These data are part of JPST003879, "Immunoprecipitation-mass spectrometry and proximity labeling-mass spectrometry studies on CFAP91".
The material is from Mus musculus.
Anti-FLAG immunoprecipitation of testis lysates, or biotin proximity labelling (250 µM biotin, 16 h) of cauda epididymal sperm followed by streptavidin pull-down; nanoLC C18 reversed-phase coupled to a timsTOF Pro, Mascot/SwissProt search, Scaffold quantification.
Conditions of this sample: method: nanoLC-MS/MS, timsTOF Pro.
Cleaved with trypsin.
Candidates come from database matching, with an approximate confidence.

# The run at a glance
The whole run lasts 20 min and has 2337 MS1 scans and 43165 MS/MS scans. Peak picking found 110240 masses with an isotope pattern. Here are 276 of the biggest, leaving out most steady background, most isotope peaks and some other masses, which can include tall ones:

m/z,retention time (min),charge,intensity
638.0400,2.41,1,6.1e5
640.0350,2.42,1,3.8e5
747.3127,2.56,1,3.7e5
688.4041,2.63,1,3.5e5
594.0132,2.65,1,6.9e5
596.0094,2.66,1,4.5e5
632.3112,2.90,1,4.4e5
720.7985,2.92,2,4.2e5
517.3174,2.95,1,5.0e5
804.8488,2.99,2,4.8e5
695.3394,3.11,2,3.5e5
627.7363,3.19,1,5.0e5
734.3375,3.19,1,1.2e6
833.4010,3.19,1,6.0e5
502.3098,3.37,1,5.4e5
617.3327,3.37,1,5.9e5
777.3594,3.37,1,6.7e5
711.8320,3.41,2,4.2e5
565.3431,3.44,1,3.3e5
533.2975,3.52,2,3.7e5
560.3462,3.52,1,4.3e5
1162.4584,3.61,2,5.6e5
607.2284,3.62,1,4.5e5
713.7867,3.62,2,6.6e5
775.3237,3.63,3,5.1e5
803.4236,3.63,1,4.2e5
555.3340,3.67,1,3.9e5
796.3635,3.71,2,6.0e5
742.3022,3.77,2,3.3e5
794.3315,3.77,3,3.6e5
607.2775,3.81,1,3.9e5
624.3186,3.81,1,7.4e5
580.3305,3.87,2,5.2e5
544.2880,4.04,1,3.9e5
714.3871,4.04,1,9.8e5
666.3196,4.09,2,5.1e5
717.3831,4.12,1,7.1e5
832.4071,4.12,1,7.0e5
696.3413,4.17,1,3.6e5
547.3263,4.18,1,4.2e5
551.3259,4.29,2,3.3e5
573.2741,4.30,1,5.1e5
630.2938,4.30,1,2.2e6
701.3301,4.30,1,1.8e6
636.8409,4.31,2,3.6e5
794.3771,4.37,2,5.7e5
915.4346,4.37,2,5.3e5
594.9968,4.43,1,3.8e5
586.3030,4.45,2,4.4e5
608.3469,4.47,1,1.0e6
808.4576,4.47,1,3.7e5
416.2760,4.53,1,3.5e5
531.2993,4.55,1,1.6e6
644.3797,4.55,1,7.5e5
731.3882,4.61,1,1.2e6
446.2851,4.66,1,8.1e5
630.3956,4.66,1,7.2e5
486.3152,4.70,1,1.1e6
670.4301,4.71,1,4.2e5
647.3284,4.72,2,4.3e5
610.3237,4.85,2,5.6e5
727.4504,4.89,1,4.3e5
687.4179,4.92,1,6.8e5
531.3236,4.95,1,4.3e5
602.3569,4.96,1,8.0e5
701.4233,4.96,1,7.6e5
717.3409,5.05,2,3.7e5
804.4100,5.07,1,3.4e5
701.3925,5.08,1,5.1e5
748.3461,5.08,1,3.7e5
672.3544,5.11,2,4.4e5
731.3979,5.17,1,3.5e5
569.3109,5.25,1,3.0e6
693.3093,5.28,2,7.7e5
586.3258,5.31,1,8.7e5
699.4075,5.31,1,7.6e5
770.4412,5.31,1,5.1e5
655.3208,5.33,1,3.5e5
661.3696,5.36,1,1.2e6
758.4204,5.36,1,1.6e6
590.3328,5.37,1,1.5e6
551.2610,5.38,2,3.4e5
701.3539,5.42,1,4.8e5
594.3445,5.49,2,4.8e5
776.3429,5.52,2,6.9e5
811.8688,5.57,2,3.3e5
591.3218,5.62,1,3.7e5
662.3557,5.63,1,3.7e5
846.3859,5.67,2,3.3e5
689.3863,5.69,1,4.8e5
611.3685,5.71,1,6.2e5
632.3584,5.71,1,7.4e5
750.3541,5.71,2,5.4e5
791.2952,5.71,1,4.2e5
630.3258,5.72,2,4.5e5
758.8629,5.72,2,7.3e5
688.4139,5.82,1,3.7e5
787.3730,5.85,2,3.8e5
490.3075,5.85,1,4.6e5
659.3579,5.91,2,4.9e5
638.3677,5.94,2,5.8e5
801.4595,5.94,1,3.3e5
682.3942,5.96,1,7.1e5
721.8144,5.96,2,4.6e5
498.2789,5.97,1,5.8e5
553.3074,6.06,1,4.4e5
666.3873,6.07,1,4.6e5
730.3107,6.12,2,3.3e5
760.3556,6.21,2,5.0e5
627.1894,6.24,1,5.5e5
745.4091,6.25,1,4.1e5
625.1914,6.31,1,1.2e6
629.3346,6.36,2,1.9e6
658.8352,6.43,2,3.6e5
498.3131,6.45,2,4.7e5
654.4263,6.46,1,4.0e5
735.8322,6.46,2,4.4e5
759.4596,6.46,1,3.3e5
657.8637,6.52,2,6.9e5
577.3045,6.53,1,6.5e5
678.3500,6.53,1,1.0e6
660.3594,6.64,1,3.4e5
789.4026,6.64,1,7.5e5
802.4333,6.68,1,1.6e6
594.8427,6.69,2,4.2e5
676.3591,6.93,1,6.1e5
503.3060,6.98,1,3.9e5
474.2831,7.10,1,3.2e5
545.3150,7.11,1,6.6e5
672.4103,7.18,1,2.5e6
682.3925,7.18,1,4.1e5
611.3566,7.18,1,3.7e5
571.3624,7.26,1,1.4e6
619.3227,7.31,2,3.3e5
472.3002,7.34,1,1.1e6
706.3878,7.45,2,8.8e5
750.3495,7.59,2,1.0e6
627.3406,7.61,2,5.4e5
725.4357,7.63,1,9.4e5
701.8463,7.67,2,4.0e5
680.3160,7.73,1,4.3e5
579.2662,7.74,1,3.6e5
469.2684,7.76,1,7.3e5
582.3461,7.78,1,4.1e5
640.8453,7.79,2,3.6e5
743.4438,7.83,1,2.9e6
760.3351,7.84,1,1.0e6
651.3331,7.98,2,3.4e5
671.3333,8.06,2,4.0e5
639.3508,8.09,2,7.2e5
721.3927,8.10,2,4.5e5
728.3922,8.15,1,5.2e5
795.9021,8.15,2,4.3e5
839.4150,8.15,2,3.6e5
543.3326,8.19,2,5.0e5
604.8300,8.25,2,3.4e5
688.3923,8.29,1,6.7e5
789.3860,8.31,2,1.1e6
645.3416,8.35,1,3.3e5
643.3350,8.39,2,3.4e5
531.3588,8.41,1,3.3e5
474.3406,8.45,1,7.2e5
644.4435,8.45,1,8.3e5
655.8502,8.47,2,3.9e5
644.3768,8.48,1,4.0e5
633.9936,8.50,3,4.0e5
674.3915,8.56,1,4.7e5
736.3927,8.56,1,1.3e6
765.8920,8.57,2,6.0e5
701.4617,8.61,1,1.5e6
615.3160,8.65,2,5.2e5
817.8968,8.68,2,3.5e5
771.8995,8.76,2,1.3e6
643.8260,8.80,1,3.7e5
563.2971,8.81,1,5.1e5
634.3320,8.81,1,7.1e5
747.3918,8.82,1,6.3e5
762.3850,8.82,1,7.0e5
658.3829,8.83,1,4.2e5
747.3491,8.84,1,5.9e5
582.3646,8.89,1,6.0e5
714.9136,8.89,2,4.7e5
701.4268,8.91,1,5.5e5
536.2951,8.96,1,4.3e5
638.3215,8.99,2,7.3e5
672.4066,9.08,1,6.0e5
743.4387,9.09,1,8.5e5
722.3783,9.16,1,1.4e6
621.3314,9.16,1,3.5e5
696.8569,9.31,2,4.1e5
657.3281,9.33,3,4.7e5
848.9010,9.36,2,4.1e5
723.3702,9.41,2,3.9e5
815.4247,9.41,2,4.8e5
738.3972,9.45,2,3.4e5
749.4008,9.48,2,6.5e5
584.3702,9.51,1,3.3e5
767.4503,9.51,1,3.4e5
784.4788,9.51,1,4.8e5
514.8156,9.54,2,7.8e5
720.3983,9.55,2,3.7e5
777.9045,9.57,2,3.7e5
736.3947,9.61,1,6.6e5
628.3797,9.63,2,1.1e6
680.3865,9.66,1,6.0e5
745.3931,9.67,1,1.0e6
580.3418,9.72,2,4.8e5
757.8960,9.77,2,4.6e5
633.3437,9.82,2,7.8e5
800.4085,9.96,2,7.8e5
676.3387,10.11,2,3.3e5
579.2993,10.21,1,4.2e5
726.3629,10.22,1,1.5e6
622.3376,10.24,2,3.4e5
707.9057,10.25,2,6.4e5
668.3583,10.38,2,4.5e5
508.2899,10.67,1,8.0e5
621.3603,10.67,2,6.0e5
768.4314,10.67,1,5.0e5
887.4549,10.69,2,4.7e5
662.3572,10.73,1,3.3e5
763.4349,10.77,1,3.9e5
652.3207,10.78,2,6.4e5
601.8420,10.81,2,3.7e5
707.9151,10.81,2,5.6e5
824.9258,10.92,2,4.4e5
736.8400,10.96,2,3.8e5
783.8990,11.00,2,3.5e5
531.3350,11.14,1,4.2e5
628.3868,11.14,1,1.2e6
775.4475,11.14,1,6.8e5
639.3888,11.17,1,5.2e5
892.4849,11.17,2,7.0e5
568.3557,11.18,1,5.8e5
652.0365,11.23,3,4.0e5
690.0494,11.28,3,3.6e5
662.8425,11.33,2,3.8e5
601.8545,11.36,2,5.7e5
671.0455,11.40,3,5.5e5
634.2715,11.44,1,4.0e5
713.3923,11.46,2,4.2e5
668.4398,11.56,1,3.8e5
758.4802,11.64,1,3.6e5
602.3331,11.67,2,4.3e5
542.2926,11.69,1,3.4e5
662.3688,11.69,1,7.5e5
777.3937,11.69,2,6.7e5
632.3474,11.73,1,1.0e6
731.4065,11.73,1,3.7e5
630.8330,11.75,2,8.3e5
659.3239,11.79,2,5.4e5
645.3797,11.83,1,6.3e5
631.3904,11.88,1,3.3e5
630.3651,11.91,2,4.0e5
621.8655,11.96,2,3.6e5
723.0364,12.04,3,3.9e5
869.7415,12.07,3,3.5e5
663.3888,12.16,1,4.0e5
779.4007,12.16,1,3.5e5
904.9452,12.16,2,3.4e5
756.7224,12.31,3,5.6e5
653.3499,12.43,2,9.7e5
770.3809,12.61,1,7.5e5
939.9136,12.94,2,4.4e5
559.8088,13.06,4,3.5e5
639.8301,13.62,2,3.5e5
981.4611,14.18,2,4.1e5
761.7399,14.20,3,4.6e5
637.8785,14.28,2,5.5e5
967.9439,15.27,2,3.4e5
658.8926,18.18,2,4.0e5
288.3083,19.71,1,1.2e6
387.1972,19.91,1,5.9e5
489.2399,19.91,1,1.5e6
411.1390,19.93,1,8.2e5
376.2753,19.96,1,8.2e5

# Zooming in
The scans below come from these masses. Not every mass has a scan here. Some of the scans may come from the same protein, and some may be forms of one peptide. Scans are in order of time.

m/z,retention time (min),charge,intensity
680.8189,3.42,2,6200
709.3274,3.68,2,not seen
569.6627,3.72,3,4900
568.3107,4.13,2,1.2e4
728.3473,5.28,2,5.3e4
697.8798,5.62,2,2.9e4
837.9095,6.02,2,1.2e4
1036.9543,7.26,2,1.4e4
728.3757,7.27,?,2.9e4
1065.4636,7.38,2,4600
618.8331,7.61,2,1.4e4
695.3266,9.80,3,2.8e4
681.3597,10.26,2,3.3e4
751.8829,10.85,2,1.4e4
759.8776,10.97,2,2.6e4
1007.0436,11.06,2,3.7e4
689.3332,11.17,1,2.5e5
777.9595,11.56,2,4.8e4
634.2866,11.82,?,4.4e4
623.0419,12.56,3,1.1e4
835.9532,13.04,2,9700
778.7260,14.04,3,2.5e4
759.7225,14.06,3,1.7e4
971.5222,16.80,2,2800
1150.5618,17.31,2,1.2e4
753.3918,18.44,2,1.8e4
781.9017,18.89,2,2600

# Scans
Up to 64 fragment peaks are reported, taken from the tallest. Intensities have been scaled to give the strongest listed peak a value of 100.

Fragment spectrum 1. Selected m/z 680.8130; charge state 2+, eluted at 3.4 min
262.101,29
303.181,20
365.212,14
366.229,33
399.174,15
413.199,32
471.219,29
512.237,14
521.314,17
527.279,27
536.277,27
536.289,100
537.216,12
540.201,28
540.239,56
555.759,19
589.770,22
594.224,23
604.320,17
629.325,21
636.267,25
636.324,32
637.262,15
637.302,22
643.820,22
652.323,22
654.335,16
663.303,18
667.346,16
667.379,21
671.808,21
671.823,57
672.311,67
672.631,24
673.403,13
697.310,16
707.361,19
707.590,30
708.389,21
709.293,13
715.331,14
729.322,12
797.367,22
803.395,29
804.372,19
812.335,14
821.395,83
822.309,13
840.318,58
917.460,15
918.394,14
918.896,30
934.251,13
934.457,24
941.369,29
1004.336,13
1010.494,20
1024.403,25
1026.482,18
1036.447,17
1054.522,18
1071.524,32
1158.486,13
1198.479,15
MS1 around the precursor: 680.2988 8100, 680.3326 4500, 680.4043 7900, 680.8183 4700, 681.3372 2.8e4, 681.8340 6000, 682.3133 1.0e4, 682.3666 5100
ID: EC[+57.0215]HLNADTVSSK [98%]
Protein: AP-2 complex subunit beta (Ap2b1, Q9DBG3)
Ion assignments: {"527.28": "y10-H2O²⁺", "536.28": "y10²⁺", "636.27": "b5-H2O", "636.32": "y6", "671.81": "parent-H2O²⁺", "672.31": "parent-NH3²⁺", "707.36": "y7", "803.40": "y8-H2O", "804.37": "y8-NH3", "812.34": "a7", "821.40": "y8", "822.31": "b7-H2O", "840.32": "b7", "917.46": "y9-NH3", "941.37": "b8", "1054.52": "y10-NH3", "1071.52": "y10"}

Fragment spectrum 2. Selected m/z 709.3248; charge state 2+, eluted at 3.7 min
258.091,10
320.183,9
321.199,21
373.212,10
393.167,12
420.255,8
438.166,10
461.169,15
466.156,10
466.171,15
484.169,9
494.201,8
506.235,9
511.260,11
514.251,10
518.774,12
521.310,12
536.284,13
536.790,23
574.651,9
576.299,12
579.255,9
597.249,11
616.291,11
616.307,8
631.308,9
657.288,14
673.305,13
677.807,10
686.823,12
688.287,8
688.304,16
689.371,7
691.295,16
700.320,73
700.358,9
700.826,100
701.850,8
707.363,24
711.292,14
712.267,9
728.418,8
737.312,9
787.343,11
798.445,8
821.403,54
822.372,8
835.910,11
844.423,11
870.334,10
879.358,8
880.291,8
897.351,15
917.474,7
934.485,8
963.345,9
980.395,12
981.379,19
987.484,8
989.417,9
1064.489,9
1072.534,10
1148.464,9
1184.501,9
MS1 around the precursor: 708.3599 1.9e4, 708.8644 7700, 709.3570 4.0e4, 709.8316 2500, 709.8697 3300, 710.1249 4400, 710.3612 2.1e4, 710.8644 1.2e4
Compared with scan 1, this peptide measures about 57.02 Da heavier. Shared peaks include that scan's y7, y8 and y10²⁺. Moved by the same mass: scan 1's b7 to 897.35.
ID: [+57.0215]-EC[+57.0215]HLNADTVSSK [65%] or E[+57.0215]C[+57.0215]HLNADTVSSK [20%]
The doubt is over which residue is modified.
Protein: AP-2 complex subunit beta (Ap2b1, Q9DBG3)
Ion assignments, taking the likeliest candidate: {"420.26": "y4", "466.16": "b3-H2O", "484.17": "b3", "536.28": "y10²⁺", "597.25": "b4", "616.29": "y11²⁺", "700.32": "parent-H2O²⁺", "700.83": "parent-NH3²⁺", "707.36": "y7", "711.29": "b5", "821.40": "y8", "879.36": "b7-H2O", "897.35": "b7", "917.47": "y9-NH3", "934.49": "y9", "980.40": "b8-H2O", "981.38": "b8-NH3", "1184.50": "b10"}

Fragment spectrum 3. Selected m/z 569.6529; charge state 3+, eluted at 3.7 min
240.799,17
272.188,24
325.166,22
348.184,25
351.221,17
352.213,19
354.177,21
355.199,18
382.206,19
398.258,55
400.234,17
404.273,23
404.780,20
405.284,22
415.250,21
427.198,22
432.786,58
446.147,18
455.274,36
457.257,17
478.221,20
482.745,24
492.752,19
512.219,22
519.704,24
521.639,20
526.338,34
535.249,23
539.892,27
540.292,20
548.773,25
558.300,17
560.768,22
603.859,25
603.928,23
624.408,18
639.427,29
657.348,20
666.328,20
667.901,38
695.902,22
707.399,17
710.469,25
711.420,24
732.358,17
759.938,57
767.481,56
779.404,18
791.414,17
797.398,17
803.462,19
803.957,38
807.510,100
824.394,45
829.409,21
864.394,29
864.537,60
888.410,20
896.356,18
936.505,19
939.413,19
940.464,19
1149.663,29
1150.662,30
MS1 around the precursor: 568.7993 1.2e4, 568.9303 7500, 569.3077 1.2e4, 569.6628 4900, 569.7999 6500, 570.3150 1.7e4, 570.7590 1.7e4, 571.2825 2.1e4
ID: TSPSK[+57.0215]PSSAPALKPGPK [85%]
Protein: Microtubule-associated protein 4 (Map4, P27546)
Ion assignments: {"526.34": "y5", "540.29": "b5-H2O", "558.30": "b5", "639.43": "y6", "667.90": "y13²⁺", "710.47": "y7", "711.42": "y14²⁺", "759.94": "y15²⁺", "803.46": "y16²⁺", "807.51": "y8", "829.41": "b8", "1149.66": "y12", "1150.66": "y12 iso1"}

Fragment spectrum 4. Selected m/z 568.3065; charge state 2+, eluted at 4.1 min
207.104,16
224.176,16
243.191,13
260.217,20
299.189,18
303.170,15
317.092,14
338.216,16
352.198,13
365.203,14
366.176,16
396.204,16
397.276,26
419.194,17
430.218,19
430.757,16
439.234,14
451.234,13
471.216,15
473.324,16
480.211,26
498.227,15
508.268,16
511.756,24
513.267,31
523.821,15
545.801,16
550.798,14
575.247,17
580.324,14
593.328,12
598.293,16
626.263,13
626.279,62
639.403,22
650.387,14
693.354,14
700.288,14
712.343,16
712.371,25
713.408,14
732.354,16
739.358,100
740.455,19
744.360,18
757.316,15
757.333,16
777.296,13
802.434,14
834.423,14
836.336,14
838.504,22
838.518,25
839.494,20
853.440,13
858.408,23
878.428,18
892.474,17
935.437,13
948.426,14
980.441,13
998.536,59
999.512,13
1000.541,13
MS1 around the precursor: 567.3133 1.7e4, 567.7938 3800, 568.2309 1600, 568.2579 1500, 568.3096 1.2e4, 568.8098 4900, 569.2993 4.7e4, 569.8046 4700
ID: HC[+57.0215]VTQIHLK [95%]
Protein: Renalase (Rnls, A7RDN6)
Ion assignments: {"480.21": "b4-H2O", "626.28": "b5", "739.36": "b6", "838.52": "y7", "858.41": "b7-H2O", "998.54": "y8"}

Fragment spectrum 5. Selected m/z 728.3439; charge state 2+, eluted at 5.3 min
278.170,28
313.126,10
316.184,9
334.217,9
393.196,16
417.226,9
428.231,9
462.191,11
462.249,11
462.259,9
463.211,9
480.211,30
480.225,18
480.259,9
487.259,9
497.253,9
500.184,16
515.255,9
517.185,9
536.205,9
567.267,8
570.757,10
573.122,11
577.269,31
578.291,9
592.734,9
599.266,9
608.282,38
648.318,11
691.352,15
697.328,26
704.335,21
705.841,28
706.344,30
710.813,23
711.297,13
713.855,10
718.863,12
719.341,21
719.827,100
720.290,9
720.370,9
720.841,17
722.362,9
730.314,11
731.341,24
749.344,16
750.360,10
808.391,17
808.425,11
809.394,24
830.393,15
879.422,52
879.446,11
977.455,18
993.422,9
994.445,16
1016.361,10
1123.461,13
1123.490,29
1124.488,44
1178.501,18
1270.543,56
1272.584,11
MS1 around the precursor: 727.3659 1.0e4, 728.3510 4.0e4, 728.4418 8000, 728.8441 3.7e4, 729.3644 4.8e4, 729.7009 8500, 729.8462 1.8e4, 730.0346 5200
ID: [+57.0215]-KFEDATVQSDMK [75%] or K[+57.0215]FEDATVQSDMK [15%]
The doubt is over which residue is modified.
Protein: Heat shock-related 70 kDa protein 2 (Hspa2, P17156)
Ion assignments, taking the likeliest candidate: {"480.21": "y4", "480.23": "b8-NH3²⁺", "577.27": "b4", "719.34": "parent-H2O²⁺", "719.83": "parent-NH3²⁺", "731.34": "b6-H2O", "749.34": "b6", "808.39": "y7", "830.39": "b7-H2O", "879.42": "y8", "994.45": "y9", "1123.49": "y10", "1270.54": "y11"}

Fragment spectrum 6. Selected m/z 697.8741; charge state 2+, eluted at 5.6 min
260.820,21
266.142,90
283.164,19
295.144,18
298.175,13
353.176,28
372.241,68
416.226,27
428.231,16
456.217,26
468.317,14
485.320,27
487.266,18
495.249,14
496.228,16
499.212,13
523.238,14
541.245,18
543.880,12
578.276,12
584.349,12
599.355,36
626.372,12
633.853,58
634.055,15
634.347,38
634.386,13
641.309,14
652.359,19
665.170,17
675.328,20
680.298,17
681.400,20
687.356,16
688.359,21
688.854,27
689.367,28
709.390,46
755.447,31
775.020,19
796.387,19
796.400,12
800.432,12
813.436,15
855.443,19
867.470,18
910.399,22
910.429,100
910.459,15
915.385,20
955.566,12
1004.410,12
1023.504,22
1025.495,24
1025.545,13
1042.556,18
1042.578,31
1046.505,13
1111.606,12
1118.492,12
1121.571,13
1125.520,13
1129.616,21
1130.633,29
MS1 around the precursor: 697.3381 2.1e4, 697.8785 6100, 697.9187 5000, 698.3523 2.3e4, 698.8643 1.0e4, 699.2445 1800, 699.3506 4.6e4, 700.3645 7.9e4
ID: [+57.0215]-AHSSTVGVNLPQK [80%]
Protein: Phosphoglycerate kinase 2 (Pgk2, P09041), if the peptide is right
Ion assignments: {"485.32": "y4", "523.24": "b5-H2O", "541.25": "b5", "599.36": "y5", "633.85": "y12²⁺", "681.40": "y6-NH3", "689.37": "parent-NH3²⁺", "755.45": "y7", "796.40": "b8", "910.43": "b9", "955.57": "y9", "1023.50": "b10", "1025.55": "y10-NH3", "1042.58": "y10", "1111.61": "y11-H2O", "1129.62": "y11"}

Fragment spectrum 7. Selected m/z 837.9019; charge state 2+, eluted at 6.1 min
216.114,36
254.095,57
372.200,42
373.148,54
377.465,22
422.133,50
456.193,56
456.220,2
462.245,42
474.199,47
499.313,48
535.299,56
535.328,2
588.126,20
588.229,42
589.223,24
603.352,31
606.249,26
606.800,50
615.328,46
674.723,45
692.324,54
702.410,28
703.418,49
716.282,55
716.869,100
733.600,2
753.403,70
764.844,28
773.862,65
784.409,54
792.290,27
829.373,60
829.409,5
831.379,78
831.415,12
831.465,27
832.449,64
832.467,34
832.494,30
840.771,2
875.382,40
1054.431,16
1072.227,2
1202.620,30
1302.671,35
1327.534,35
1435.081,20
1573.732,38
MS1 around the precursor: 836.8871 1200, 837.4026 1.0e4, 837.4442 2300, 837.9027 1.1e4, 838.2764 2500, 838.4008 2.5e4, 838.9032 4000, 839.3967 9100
ID: NEETNQQEVANSLAK [90%]
Protein: DnaJ heat shock protein family (Hsp40) member C13 (Dnajc13, D4AFX7)
Ion assignments: {"588.23": "b5", "603.35": "y6", "702.41": "y7", "716.28": "b6", "829.37": "parent-NH3²⁺", "831.47": "y8", "1054.43": "b9-H2O", "1302.67": "y12", "1327.53": "b12-NH3"}

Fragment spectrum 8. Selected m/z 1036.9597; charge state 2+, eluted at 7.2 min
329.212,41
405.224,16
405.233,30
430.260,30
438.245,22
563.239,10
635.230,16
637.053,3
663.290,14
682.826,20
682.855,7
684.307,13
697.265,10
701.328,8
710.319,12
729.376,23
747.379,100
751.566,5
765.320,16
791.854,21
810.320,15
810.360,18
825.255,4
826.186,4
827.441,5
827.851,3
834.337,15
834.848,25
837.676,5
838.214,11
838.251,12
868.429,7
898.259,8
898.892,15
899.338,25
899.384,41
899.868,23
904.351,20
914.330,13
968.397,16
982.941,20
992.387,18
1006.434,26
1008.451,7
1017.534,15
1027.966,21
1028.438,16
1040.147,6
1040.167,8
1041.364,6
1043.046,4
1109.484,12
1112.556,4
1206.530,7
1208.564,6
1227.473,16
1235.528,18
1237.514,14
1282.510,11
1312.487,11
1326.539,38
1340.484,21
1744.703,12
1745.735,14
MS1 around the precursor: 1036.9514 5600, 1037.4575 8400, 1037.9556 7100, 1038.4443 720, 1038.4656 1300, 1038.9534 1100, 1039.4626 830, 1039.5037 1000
ID: LYQSGC[+57.0215]TGPTC[+57.0215]TPGYTPGR [90%]
Protein: Heat shock 70 kDa protein 1-like (Hspa1l, P16627)
Ion assignments: {"682.83": "y13²⁺", "729.38": "y7-H2O", "747.38": "y7", "810.36": "b7", "834.85": "y16²⁺", "898.89": "y17²⁺", "1008.45": "y9", "1027.97": "parent-H2O²⁺", "1028.44": "parent-NH3²⁺", "1109.48": "y10", "1326.54": "b12", "1744.70": "b16"}

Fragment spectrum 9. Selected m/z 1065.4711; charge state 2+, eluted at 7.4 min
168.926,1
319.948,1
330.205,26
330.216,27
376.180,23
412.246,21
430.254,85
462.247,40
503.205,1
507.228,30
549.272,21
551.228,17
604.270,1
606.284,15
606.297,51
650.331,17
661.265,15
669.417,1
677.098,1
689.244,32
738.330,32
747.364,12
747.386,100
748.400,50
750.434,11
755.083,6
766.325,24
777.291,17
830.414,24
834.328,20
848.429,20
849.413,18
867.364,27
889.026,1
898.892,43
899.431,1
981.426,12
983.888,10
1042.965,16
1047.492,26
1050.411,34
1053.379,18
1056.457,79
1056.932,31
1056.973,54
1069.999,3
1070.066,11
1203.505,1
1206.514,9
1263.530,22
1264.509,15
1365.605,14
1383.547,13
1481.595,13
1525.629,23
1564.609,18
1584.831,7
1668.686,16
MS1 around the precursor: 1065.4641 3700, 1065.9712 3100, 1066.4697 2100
ID: [+57.0215]-LYQSGC[+57.0215]TGPTC[+57.0215]TPGYTPGR [50%]
Protein: Heat shock 70 kDa protein 1-like (Hspa1l, P16627), if the peptide is right
Ion assignments: {"549.27": "b4", "606.28": "b5", "650.33": "y6", "738.33": "a6", "747.39": "y7", "766.33": "b6", "830.41": "y8-H2O", "848.43": "y8", "867.36": "b7", "898.89": "y17²⁺", "1056.46": "parent-H2O²⁺", "1056.97": "parent-NH3²⁺", "1264.51": "b11-H2O", "1383.55": "b12", "1668.69": "y16"}

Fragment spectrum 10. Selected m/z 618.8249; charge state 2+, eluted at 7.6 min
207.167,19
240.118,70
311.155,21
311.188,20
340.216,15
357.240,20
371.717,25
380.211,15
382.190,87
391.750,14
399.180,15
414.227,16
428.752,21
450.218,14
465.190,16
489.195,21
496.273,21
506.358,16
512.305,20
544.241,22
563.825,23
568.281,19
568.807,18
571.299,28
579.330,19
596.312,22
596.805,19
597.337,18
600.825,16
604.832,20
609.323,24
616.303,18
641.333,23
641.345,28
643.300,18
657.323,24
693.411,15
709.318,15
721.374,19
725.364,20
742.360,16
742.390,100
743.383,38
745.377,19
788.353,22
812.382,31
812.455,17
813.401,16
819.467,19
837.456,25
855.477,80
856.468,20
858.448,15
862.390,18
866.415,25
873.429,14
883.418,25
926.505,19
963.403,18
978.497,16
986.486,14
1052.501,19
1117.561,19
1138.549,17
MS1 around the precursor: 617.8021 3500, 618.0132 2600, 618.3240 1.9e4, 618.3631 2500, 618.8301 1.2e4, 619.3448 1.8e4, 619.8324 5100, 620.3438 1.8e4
ID: [-17.0265]-QQAALTEHLSR [95%]
Protein: Leucine-rich repeat-containing protein 46 (Lrrc46, Q9DAP0)
Ion assignments: {"596.31": "b6", "641.33": "y5", "725.36": "y6-NH3", "742.39": "y6", "837.46": "y7-H2O", "855.48": "y7", "862.39": "b8", "926.51": "y8"}

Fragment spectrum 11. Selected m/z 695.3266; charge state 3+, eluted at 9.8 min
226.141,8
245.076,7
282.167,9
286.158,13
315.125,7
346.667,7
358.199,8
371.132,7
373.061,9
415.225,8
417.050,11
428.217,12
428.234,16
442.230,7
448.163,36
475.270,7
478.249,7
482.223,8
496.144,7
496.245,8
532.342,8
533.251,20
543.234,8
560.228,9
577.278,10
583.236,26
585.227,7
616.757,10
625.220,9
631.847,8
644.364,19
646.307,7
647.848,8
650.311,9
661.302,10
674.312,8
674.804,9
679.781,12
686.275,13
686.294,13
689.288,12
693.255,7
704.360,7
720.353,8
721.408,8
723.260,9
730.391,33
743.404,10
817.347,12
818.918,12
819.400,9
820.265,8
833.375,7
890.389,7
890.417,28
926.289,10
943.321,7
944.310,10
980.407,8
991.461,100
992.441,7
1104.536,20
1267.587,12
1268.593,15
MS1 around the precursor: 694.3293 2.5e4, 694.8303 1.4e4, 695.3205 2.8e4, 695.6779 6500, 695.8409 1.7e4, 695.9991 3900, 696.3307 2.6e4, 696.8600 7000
ID: C[+57.0215]TADLGAQYITC[+57.0215]SPHYVK [90%]
Protein: Renalase (Rnls, A7RDN6)
Ion assignments: {"496.25": "y8²⁺", "689.29": "b7", "730.39": "y6", "817.35": "b8", "818.92": "y14²⁺", "890.42": "y7", "980.41": "b9", "991.46": "y8", "1104.54": "y9"}

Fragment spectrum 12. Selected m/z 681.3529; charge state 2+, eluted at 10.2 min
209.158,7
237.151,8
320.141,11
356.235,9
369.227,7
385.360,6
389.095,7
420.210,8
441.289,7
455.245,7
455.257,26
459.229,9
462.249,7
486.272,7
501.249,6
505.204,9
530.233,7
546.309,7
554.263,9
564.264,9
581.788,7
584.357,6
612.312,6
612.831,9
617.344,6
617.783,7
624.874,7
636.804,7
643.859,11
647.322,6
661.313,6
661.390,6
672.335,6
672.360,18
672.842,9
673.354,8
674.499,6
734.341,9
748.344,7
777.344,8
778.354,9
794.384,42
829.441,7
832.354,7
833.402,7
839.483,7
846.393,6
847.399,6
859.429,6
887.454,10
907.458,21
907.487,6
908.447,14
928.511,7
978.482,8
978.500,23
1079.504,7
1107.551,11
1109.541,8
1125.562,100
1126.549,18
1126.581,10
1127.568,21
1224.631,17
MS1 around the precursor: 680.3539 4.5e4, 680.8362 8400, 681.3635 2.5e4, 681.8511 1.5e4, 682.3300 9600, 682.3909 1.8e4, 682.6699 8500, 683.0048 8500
ID: HVFAIFNTEQR [80%] or HVFALFNTEQR [20%]
I/L variants: identical fragment masses.
Protein: Dynamin-2 (Dnm2, P39054) (or a close relative)
Ion assignments, taking the likeliest candidate: {"455.25": "b4", "612.83": "y10²⁺", "647.32": "y5", "672.34": "parent-H2O²⁺", "672.84": "parent-NH3²⁺", "777.34": "y6-NH3", "794.38": "y6", "829.44": "b7", "907.46": "y7", "978.50": "y8", "1107.55": "y9-H2O", "1125.56": "y9", "1224.63": "y10"}

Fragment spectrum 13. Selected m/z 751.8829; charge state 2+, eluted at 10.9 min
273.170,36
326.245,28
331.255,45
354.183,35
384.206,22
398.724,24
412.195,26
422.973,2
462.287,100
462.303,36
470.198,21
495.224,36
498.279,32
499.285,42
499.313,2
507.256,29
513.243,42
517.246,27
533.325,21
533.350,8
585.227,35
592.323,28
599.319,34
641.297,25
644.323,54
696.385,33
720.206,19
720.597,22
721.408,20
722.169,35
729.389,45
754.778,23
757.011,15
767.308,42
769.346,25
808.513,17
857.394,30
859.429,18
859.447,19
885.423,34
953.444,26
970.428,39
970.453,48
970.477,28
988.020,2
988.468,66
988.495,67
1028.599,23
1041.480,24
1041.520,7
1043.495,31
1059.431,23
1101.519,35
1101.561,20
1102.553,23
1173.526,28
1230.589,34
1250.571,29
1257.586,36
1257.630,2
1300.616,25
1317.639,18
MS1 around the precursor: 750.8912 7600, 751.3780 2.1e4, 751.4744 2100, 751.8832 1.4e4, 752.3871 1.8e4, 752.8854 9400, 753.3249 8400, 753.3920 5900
ID: [+57.0215]-KSEIEYYAMLAK [50%] or K[+57.0215]SEIEYYAMLAK [35%]
The doubt is over which residue is modified.
Protein: Large ribosomal subunit protein eL30 (Rpl30, P62889)
Ion assignments, taking the likeliest candidate: {"644.32": "b5", "696.39": "y6", "859.45": "y7", "970.45": "b7", "970.48": "y8-H2O", "988.47": "y8", "1041.48": "b8", "1101.56": "y9", "1230.59": "y10", "1300.62": "y11-NH3", "1317.64": "y11"}

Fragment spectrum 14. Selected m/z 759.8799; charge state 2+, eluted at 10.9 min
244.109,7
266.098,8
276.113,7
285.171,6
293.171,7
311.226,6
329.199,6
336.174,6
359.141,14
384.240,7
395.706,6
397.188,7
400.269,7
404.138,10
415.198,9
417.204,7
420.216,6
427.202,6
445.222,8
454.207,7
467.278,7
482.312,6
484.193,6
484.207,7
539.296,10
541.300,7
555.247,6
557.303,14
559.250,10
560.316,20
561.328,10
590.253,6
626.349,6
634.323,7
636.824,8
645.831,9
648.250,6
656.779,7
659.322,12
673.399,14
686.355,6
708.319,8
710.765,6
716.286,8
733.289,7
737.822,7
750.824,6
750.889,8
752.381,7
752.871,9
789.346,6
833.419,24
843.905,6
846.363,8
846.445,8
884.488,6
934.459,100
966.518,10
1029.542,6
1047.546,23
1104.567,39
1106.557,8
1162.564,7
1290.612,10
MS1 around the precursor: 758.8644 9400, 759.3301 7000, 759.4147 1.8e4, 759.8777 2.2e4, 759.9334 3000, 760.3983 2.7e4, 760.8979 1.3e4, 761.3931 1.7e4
ID: LDGEGITC[+57.0215]IGNLEK [90%]
Protein: Leucine-rich repeat-containing protein 46 (Lrrc46, Q9DAP0)
Ion assignments: {"636.82": "y12-H2O²⁺", "645.83": "y12²⁺", "673.40": "y6", "833.42": "y7", "846.36": "b8", "934.46": "y8", "1029.54": "y9-H2O", "1047.55": "y9", "1104.57": "y10", "1290.61": "y12"}

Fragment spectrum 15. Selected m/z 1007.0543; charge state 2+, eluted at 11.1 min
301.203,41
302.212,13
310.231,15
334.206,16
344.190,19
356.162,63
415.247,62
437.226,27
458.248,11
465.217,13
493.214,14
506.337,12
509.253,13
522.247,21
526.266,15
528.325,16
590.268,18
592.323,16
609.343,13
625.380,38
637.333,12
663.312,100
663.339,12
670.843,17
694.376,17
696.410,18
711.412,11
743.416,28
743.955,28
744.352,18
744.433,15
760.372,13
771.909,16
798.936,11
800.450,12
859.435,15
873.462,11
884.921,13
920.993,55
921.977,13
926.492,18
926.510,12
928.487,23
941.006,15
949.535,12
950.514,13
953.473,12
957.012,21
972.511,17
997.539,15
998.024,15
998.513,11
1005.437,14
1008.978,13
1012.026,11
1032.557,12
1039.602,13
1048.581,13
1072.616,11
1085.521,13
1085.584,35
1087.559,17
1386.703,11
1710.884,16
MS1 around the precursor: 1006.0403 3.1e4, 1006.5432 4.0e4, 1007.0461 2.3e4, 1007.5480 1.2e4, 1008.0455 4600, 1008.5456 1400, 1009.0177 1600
ID: VAPEEHPVLLTEARLNPK [40%]
Ion assignments: {"663.31": "b6", "744.43": "y13²⁺", "760.37": "b7", "771.91": "b14²⁺", "800.45": "y14-NH3²⁺", "859.44": "b8", "873.46": "y15²⁺", "972.51": "b9", "1085.58": "b10", "1386.70": "b13"}

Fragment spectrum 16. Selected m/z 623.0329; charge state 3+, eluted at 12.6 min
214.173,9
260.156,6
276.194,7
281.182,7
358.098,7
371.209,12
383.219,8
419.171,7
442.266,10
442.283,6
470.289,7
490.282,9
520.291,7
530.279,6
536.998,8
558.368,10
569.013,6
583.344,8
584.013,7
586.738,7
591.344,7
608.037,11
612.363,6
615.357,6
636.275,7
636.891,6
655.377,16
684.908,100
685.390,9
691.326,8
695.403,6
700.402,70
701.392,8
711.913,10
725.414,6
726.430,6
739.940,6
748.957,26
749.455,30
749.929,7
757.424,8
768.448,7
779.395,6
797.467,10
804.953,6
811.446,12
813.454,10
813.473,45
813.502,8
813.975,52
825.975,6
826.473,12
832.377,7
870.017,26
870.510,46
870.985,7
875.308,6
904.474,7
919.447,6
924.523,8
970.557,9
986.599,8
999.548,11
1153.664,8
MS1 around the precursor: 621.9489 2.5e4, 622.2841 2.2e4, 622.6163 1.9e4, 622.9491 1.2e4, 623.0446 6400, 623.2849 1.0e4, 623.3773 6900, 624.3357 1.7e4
ID: [+57.0215]-ALEKPERPFLAILGGAK [80%]
Protein: Phosphoglycerate kinase 2 (Pgk2, P09041), if the peptide is right
Ion assignments: {"558.37": "y6", "612.36": "y7-NH3", "655.38": "b11²⁺", "684.91": "y13²⁺", "711.91": "b12²⁺", "739.94": "y14-H2O²⁺", "748.96": "y14²⁺", "749.46": "y14²⁺ iso1", "768.45": "b13²⁺", "804.95": "y15-NH3²⁺", "813.47": "y15²⁺", "813.98": "y15²⁺ iso1", "870.02": "y16²⁺", "986.60": "y10"}

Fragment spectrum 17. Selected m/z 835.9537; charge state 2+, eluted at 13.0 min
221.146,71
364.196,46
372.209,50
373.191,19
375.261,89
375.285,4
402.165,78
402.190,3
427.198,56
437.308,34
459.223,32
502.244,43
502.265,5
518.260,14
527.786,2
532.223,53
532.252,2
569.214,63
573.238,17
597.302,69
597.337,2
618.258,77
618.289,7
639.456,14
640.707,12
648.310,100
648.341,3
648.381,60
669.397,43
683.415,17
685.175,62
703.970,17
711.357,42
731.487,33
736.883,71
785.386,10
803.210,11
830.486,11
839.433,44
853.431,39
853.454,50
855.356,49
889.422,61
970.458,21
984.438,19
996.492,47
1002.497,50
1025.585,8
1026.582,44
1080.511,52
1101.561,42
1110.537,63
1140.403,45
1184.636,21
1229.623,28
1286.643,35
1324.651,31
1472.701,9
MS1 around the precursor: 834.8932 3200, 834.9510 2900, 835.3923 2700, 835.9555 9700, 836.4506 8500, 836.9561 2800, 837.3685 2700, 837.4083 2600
ID: VVVSGQVLELEVEDR [99%]
Protein: Centrosomal protein CCDC61 (Ccdc61, Q3UJV1)
Ion assignments: {"402.17": "y3-NH3", "518.26": "y4", "669.40": "b7", "736.88": "y13²⁺", "889.42": "y7", "1002.50": "y8", "1101.56": "y9", "1229.62": "y10", "1286.64": "y11"}

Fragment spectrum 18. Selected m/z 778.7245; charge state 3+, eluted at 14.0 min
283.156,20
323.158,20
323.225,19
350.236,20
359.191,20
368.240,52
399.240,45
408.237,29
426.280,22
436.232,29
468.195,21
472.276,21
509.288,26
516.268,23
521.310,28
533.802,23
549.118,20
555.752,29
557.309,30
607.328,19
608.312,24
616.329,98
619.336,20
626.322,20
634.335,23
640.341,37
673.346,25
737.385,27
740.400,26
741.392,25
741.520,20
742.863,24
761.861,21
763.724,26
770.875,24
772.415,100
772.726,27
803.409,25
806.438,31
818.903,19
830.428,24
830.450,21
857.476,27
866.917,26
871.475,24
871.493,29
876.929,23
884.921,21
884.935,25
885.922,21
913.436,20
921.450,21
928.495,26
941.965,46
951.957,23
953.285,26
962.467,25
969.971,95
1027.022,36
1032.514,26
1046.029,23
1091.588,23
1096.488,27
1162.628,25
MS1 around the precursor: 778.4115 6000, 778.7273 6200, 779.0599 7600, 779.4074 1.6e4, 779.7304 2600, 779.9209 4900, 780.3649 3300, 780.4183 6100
ID: [+57.0215]-GPAIGIDLGTTYSC[+57.0215]VGVFQHGK [35%]
Protein: Heat shock-related 70 kDa protein 2 (Hspa2, P17156), if the peptide is right
Ion assignments: {"516.27": "y9²⁺", "616.33": "y5", "761.86": "y14-H2O²⁺", "770.88": "y14²⁺", "772.42": "y7", "772.73": "parent-H2O³⁺", "818.90": "y15-NH3²⁺", "871.48": "y8", "884.92": "y16²⁺", "969.97": "y18²⁺"}

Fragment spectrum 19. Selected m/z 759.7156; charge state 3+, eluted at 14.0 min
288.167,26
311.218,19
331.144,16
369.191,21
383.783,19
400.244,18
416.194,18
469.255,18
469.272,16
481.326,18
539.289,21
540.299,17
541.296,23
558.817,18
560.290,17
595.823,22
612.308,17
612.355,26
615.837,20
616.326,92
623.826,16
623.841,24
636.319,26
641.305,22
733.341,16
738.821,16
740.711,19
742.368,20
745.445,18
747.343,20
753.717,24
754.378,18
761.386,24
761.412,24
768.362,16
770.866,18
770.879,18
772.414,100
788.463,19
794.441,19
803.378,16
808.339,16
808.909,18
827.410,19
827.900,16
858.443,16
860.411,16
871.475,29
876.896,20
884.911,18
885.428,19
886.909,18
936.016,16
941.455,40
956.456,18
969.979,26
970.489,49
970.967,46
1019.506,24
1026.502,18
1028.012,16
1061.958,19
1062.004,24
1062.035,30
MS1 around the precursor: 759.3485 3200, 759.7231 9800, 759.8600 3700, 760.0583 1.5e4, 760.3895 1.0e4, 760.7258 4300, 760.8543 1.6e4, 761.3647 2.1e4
ID: GPAIGIDLGTTYSC[+57.0215]VGVFQHGK [99%]
Protein: Heat shock-related 70 kDa protein 2 (Hspa2, P17156)
Ion assignments: {"416.19": "internal C[+57.0215]VGV", "469.26": "y4", "616.33": "y5", "641.31": "y11²⁺", "733.34": "y13-H2O²⁺", "740.71": "y21³⁺", "742.37": "y13²⁺", "753.72": "parent-H2O³⁺", "770.87": "y14²⁺", "772.41": "y7", "794.44": "b9", "827.41": "y15²⁺", "871.48": "y8", "884.91": "y16²⁺", "941.46": "y17²⁺", "969.98": "y18²⁺", "970.49": "y18²⁺ iso1", "1026.50": "y19²⁺", "1062.04": "y20²⁺"}

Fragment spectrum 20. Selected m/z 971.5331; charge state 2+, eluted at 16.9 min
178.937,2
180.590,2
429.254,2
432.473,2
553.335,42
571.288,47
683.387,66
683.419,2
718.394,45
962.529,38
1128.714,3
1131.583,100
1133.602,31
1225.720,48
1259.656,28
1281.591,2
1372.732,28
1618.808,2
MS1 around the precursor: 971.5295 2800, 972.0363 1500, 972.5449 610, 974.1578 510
ID: RWTIC[+57.0215]TISQLLIFYK [60%]
Protein: CMP-N-acetylneuraminate-poly-alpha-2,8-sialyltransferase (St8sia4, Q8BY70), if the peptide is right
Ion assignments: {"683.42": "y5", "962.53": "parent-H2O²⁺", "1225.72": "y10", "1259.66": "b10", "1372.73": "b11"}

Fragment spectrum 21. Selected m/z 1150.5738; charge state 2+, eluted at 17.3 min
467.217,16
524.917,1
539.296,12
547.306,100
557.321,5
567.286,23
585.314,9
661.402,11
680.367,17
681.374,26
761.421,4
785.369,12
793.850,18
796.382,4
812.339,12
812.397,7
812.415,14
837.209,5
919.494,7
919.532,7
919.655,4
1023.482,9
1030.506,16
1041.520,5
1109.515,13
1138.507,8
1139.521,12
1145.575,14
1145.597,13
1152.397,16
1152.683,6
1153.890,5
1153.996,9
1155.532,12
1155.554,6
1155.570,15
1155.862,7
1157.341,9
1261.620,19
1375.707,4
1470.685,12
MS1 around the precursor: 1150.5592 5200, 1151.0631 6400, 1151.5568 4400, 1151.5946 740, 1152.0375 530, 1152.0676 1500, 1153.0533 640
ID: QLENVLDDLDPESATLPAGFR [90%]
Protein: Tropomodulin-2 (Tmod2, Q9JKK7)
Ion assignments: {"467.22": "b4-H2O", "547.31": "y5", "567.29": "b5-NH3", "680.37": "b6-NH3", "761.42": "y7", "812.42": "b7", "919.49": "y9", "1023.48": "b9-NH3", "1138.51": "b10-NH3", "1145.60": "y11", "1155.55": "b10"}

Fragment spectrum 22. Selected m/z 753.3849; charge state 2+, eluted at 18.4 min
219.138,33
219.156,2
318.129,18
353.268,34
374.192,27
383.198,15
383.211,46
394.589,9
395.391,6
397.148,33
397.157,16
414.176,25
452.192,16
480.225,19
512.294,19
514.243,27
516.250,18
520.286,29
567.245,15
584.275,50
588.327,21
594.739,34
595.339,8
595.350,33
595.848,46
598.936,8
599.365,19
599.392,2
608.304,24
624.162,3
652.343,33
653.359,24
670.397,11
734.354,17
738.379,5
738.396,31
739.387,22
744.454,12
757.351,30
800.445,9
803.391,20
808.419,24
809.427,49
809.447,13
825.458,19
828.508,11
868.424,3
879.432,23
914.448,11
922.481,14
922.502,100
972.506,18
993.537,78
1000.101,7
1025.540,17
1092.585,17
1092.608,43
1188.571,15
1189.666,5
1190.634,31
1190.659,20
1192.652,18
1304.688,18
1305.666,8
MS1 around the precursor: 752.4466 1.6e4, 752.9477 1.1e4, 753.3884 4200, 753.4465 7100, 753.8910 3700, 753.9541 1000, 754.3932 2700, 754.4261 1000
ID: SNDPVALAFAEMLK [99%]
Protein: Tropomodulin-2 (Tmod2, Q9JKK7)
Ion assignments: {"520.29": "y4", "567.25": "b6-NH3", "584.28": "b6", "595.34": "y11²⁺", "738.38": "y6", "809.43": "y7", "922.50": "y8", "993.54": "y9", "1092.61": "y10", "1189.67": "y11", "1304.69": "y12"}

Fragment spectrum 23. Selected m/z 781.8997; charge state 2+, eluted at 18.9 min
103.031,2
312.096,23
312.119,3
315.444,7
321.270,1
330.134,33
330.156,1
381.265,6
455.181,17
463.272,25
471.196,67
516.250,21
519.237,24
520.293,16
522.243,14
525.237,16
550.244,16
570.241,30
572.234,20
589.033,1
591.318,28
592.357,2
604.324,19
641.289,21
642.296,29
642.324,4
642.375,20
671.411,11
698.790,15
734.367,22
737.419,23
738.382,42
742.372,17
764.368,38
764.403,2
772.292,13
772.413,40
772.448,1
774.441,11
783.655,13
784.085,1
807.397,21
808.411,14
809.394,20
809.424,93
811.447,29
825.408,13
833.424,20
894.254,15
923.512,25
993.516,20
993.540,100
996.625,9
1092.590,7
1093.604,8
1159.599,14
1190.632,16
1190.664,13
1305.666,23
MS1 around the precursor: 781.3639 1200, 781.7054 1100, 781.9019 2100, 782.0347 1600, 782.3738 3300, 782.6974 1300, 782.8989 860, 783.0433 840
ID: [+57.0215]-SNDPVALAFAEMLK [40%]
Protein: Tropomodulin-2 (Tmod2, Q9JKK7), if the peptide is right
Ion assignments: {"570.24": "b5", "591.32": "y5", "641.29": "b6", "738.38": "y6", "807.40": "b8-H2O", "809.42": "y7", "825.41": "b8", "993.54": "y9"}

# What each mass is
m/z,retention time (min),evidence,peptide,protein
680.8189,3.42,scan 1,EC[+57.0215]HLNADTVSSK,Ap2b1
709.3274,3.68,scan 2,[+57.0215]-EC[+57.0215]HLNADTVSSK (site uncertain),Ap2b1
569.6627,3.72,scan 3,TSPSK[+57.0215]PSSAPALKPGPK,Map4
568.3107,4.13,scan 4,HC[+57.0215]VTQIHLK,Rnls
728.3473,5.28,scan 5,[+57.0215]-KFEDATVQSDMK (site uncertain),Hspa2
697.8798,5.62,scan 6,[+57.0215]-AHSSTVGVNLPQK (uncertain),"Pgk2, if the peptide is right"
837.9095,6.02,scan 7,NEETNQQEVANSLAK,Dnajc13
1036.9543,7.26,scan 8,LYQSGC[+57.0215]TGPTC[+57.0215]TPGYTPGR,Hspa1l
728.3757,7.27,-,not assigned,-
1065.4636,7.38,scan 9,[+57.0215]-LYQSGC[+57.0215]TGPTC[+57.0215]TPGYTPGR (only a guess),"Hspa1l, if the peptide is right"
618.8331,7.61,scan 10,[-17.0265]-QQAALTEHLSR,Lrrc46
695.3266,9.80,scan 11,C[+57.0215]TADLGAQYITC[+57.0215]SPHYVK,Rnls
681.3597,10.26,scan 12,HVFAIFNTEQR (I or L uncertain),Dnm2 (or a close relative)
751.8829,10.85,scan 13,[+57.0215]-KSEIEYYAMLAK (site uncertain),Rpl30
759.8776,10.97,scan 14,LDGEGITC[+57.0215]IGNLEK,Lrrc46
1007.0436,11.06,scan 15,VAPEEHPVLLTEARLNPK (only a guess),-
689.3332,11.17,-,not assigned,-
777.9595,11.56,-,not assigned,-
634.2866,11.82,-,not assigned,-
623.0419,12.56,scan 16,[+57.0215]-ALEKPERPFLAILGGAK (uncertain),"Pgk2, if the peptide is right"
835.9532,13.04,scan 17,VVVSGQVLELEVEDR,Ccdc61
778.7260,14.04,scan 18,[+57.0215]-GPAIGIDLGTTYSC[+57.0215]VGVFQHGK (only a guess),"Hspa2, if the peptide is right"
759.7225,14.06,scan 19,GPAIGIDLGTTYSC[+57.0215]VGVFQHGK,Hspa2
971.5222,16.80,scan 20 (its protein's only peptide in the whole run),RWTIC[+57.0215]TISQLLIFYK (uncertain),"St8sia4, if the peptide is right (rests on one peptide)"
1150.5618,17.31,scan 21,QLENVLDDLDPESATLPAGFR,Tmod2
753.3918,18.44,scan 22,SNDPVALAFAEMLK,Tmod2
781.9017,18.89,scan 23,[+57.0215]-SNDPVALAFAEMLK (only a guess),"Tmod2, if the peptide is right"

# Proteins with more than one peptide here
- Scans 4 and 11: 2 peptides of Renalase (Rnls, A7RDN6). These scans cover residues 54-71 and 130-138 of its 342 residues.
- Scans 5 and 19: 2 peptides of Heat shock-related 70 kDa protein 2 (Hspa2, P17156). These scans cover residues 5-26 and 78-89 of its 633 residues. Scan 18 may belong here too.
- Scans 10 and 14: 2 peptides of Leucine-rich repeat-containing protein 46 (Lrrc46, Q9DAP0). These scans cover residues 55-68 and 221-231 of its 323 residues.
- Scans 21 and 22: 2 peptides of Tropomodulin-2 (Tmod2, Q9JKK7). These scans cover residues 31-51 and 238-251 of its 351 residues. Scan 23 may belong here too.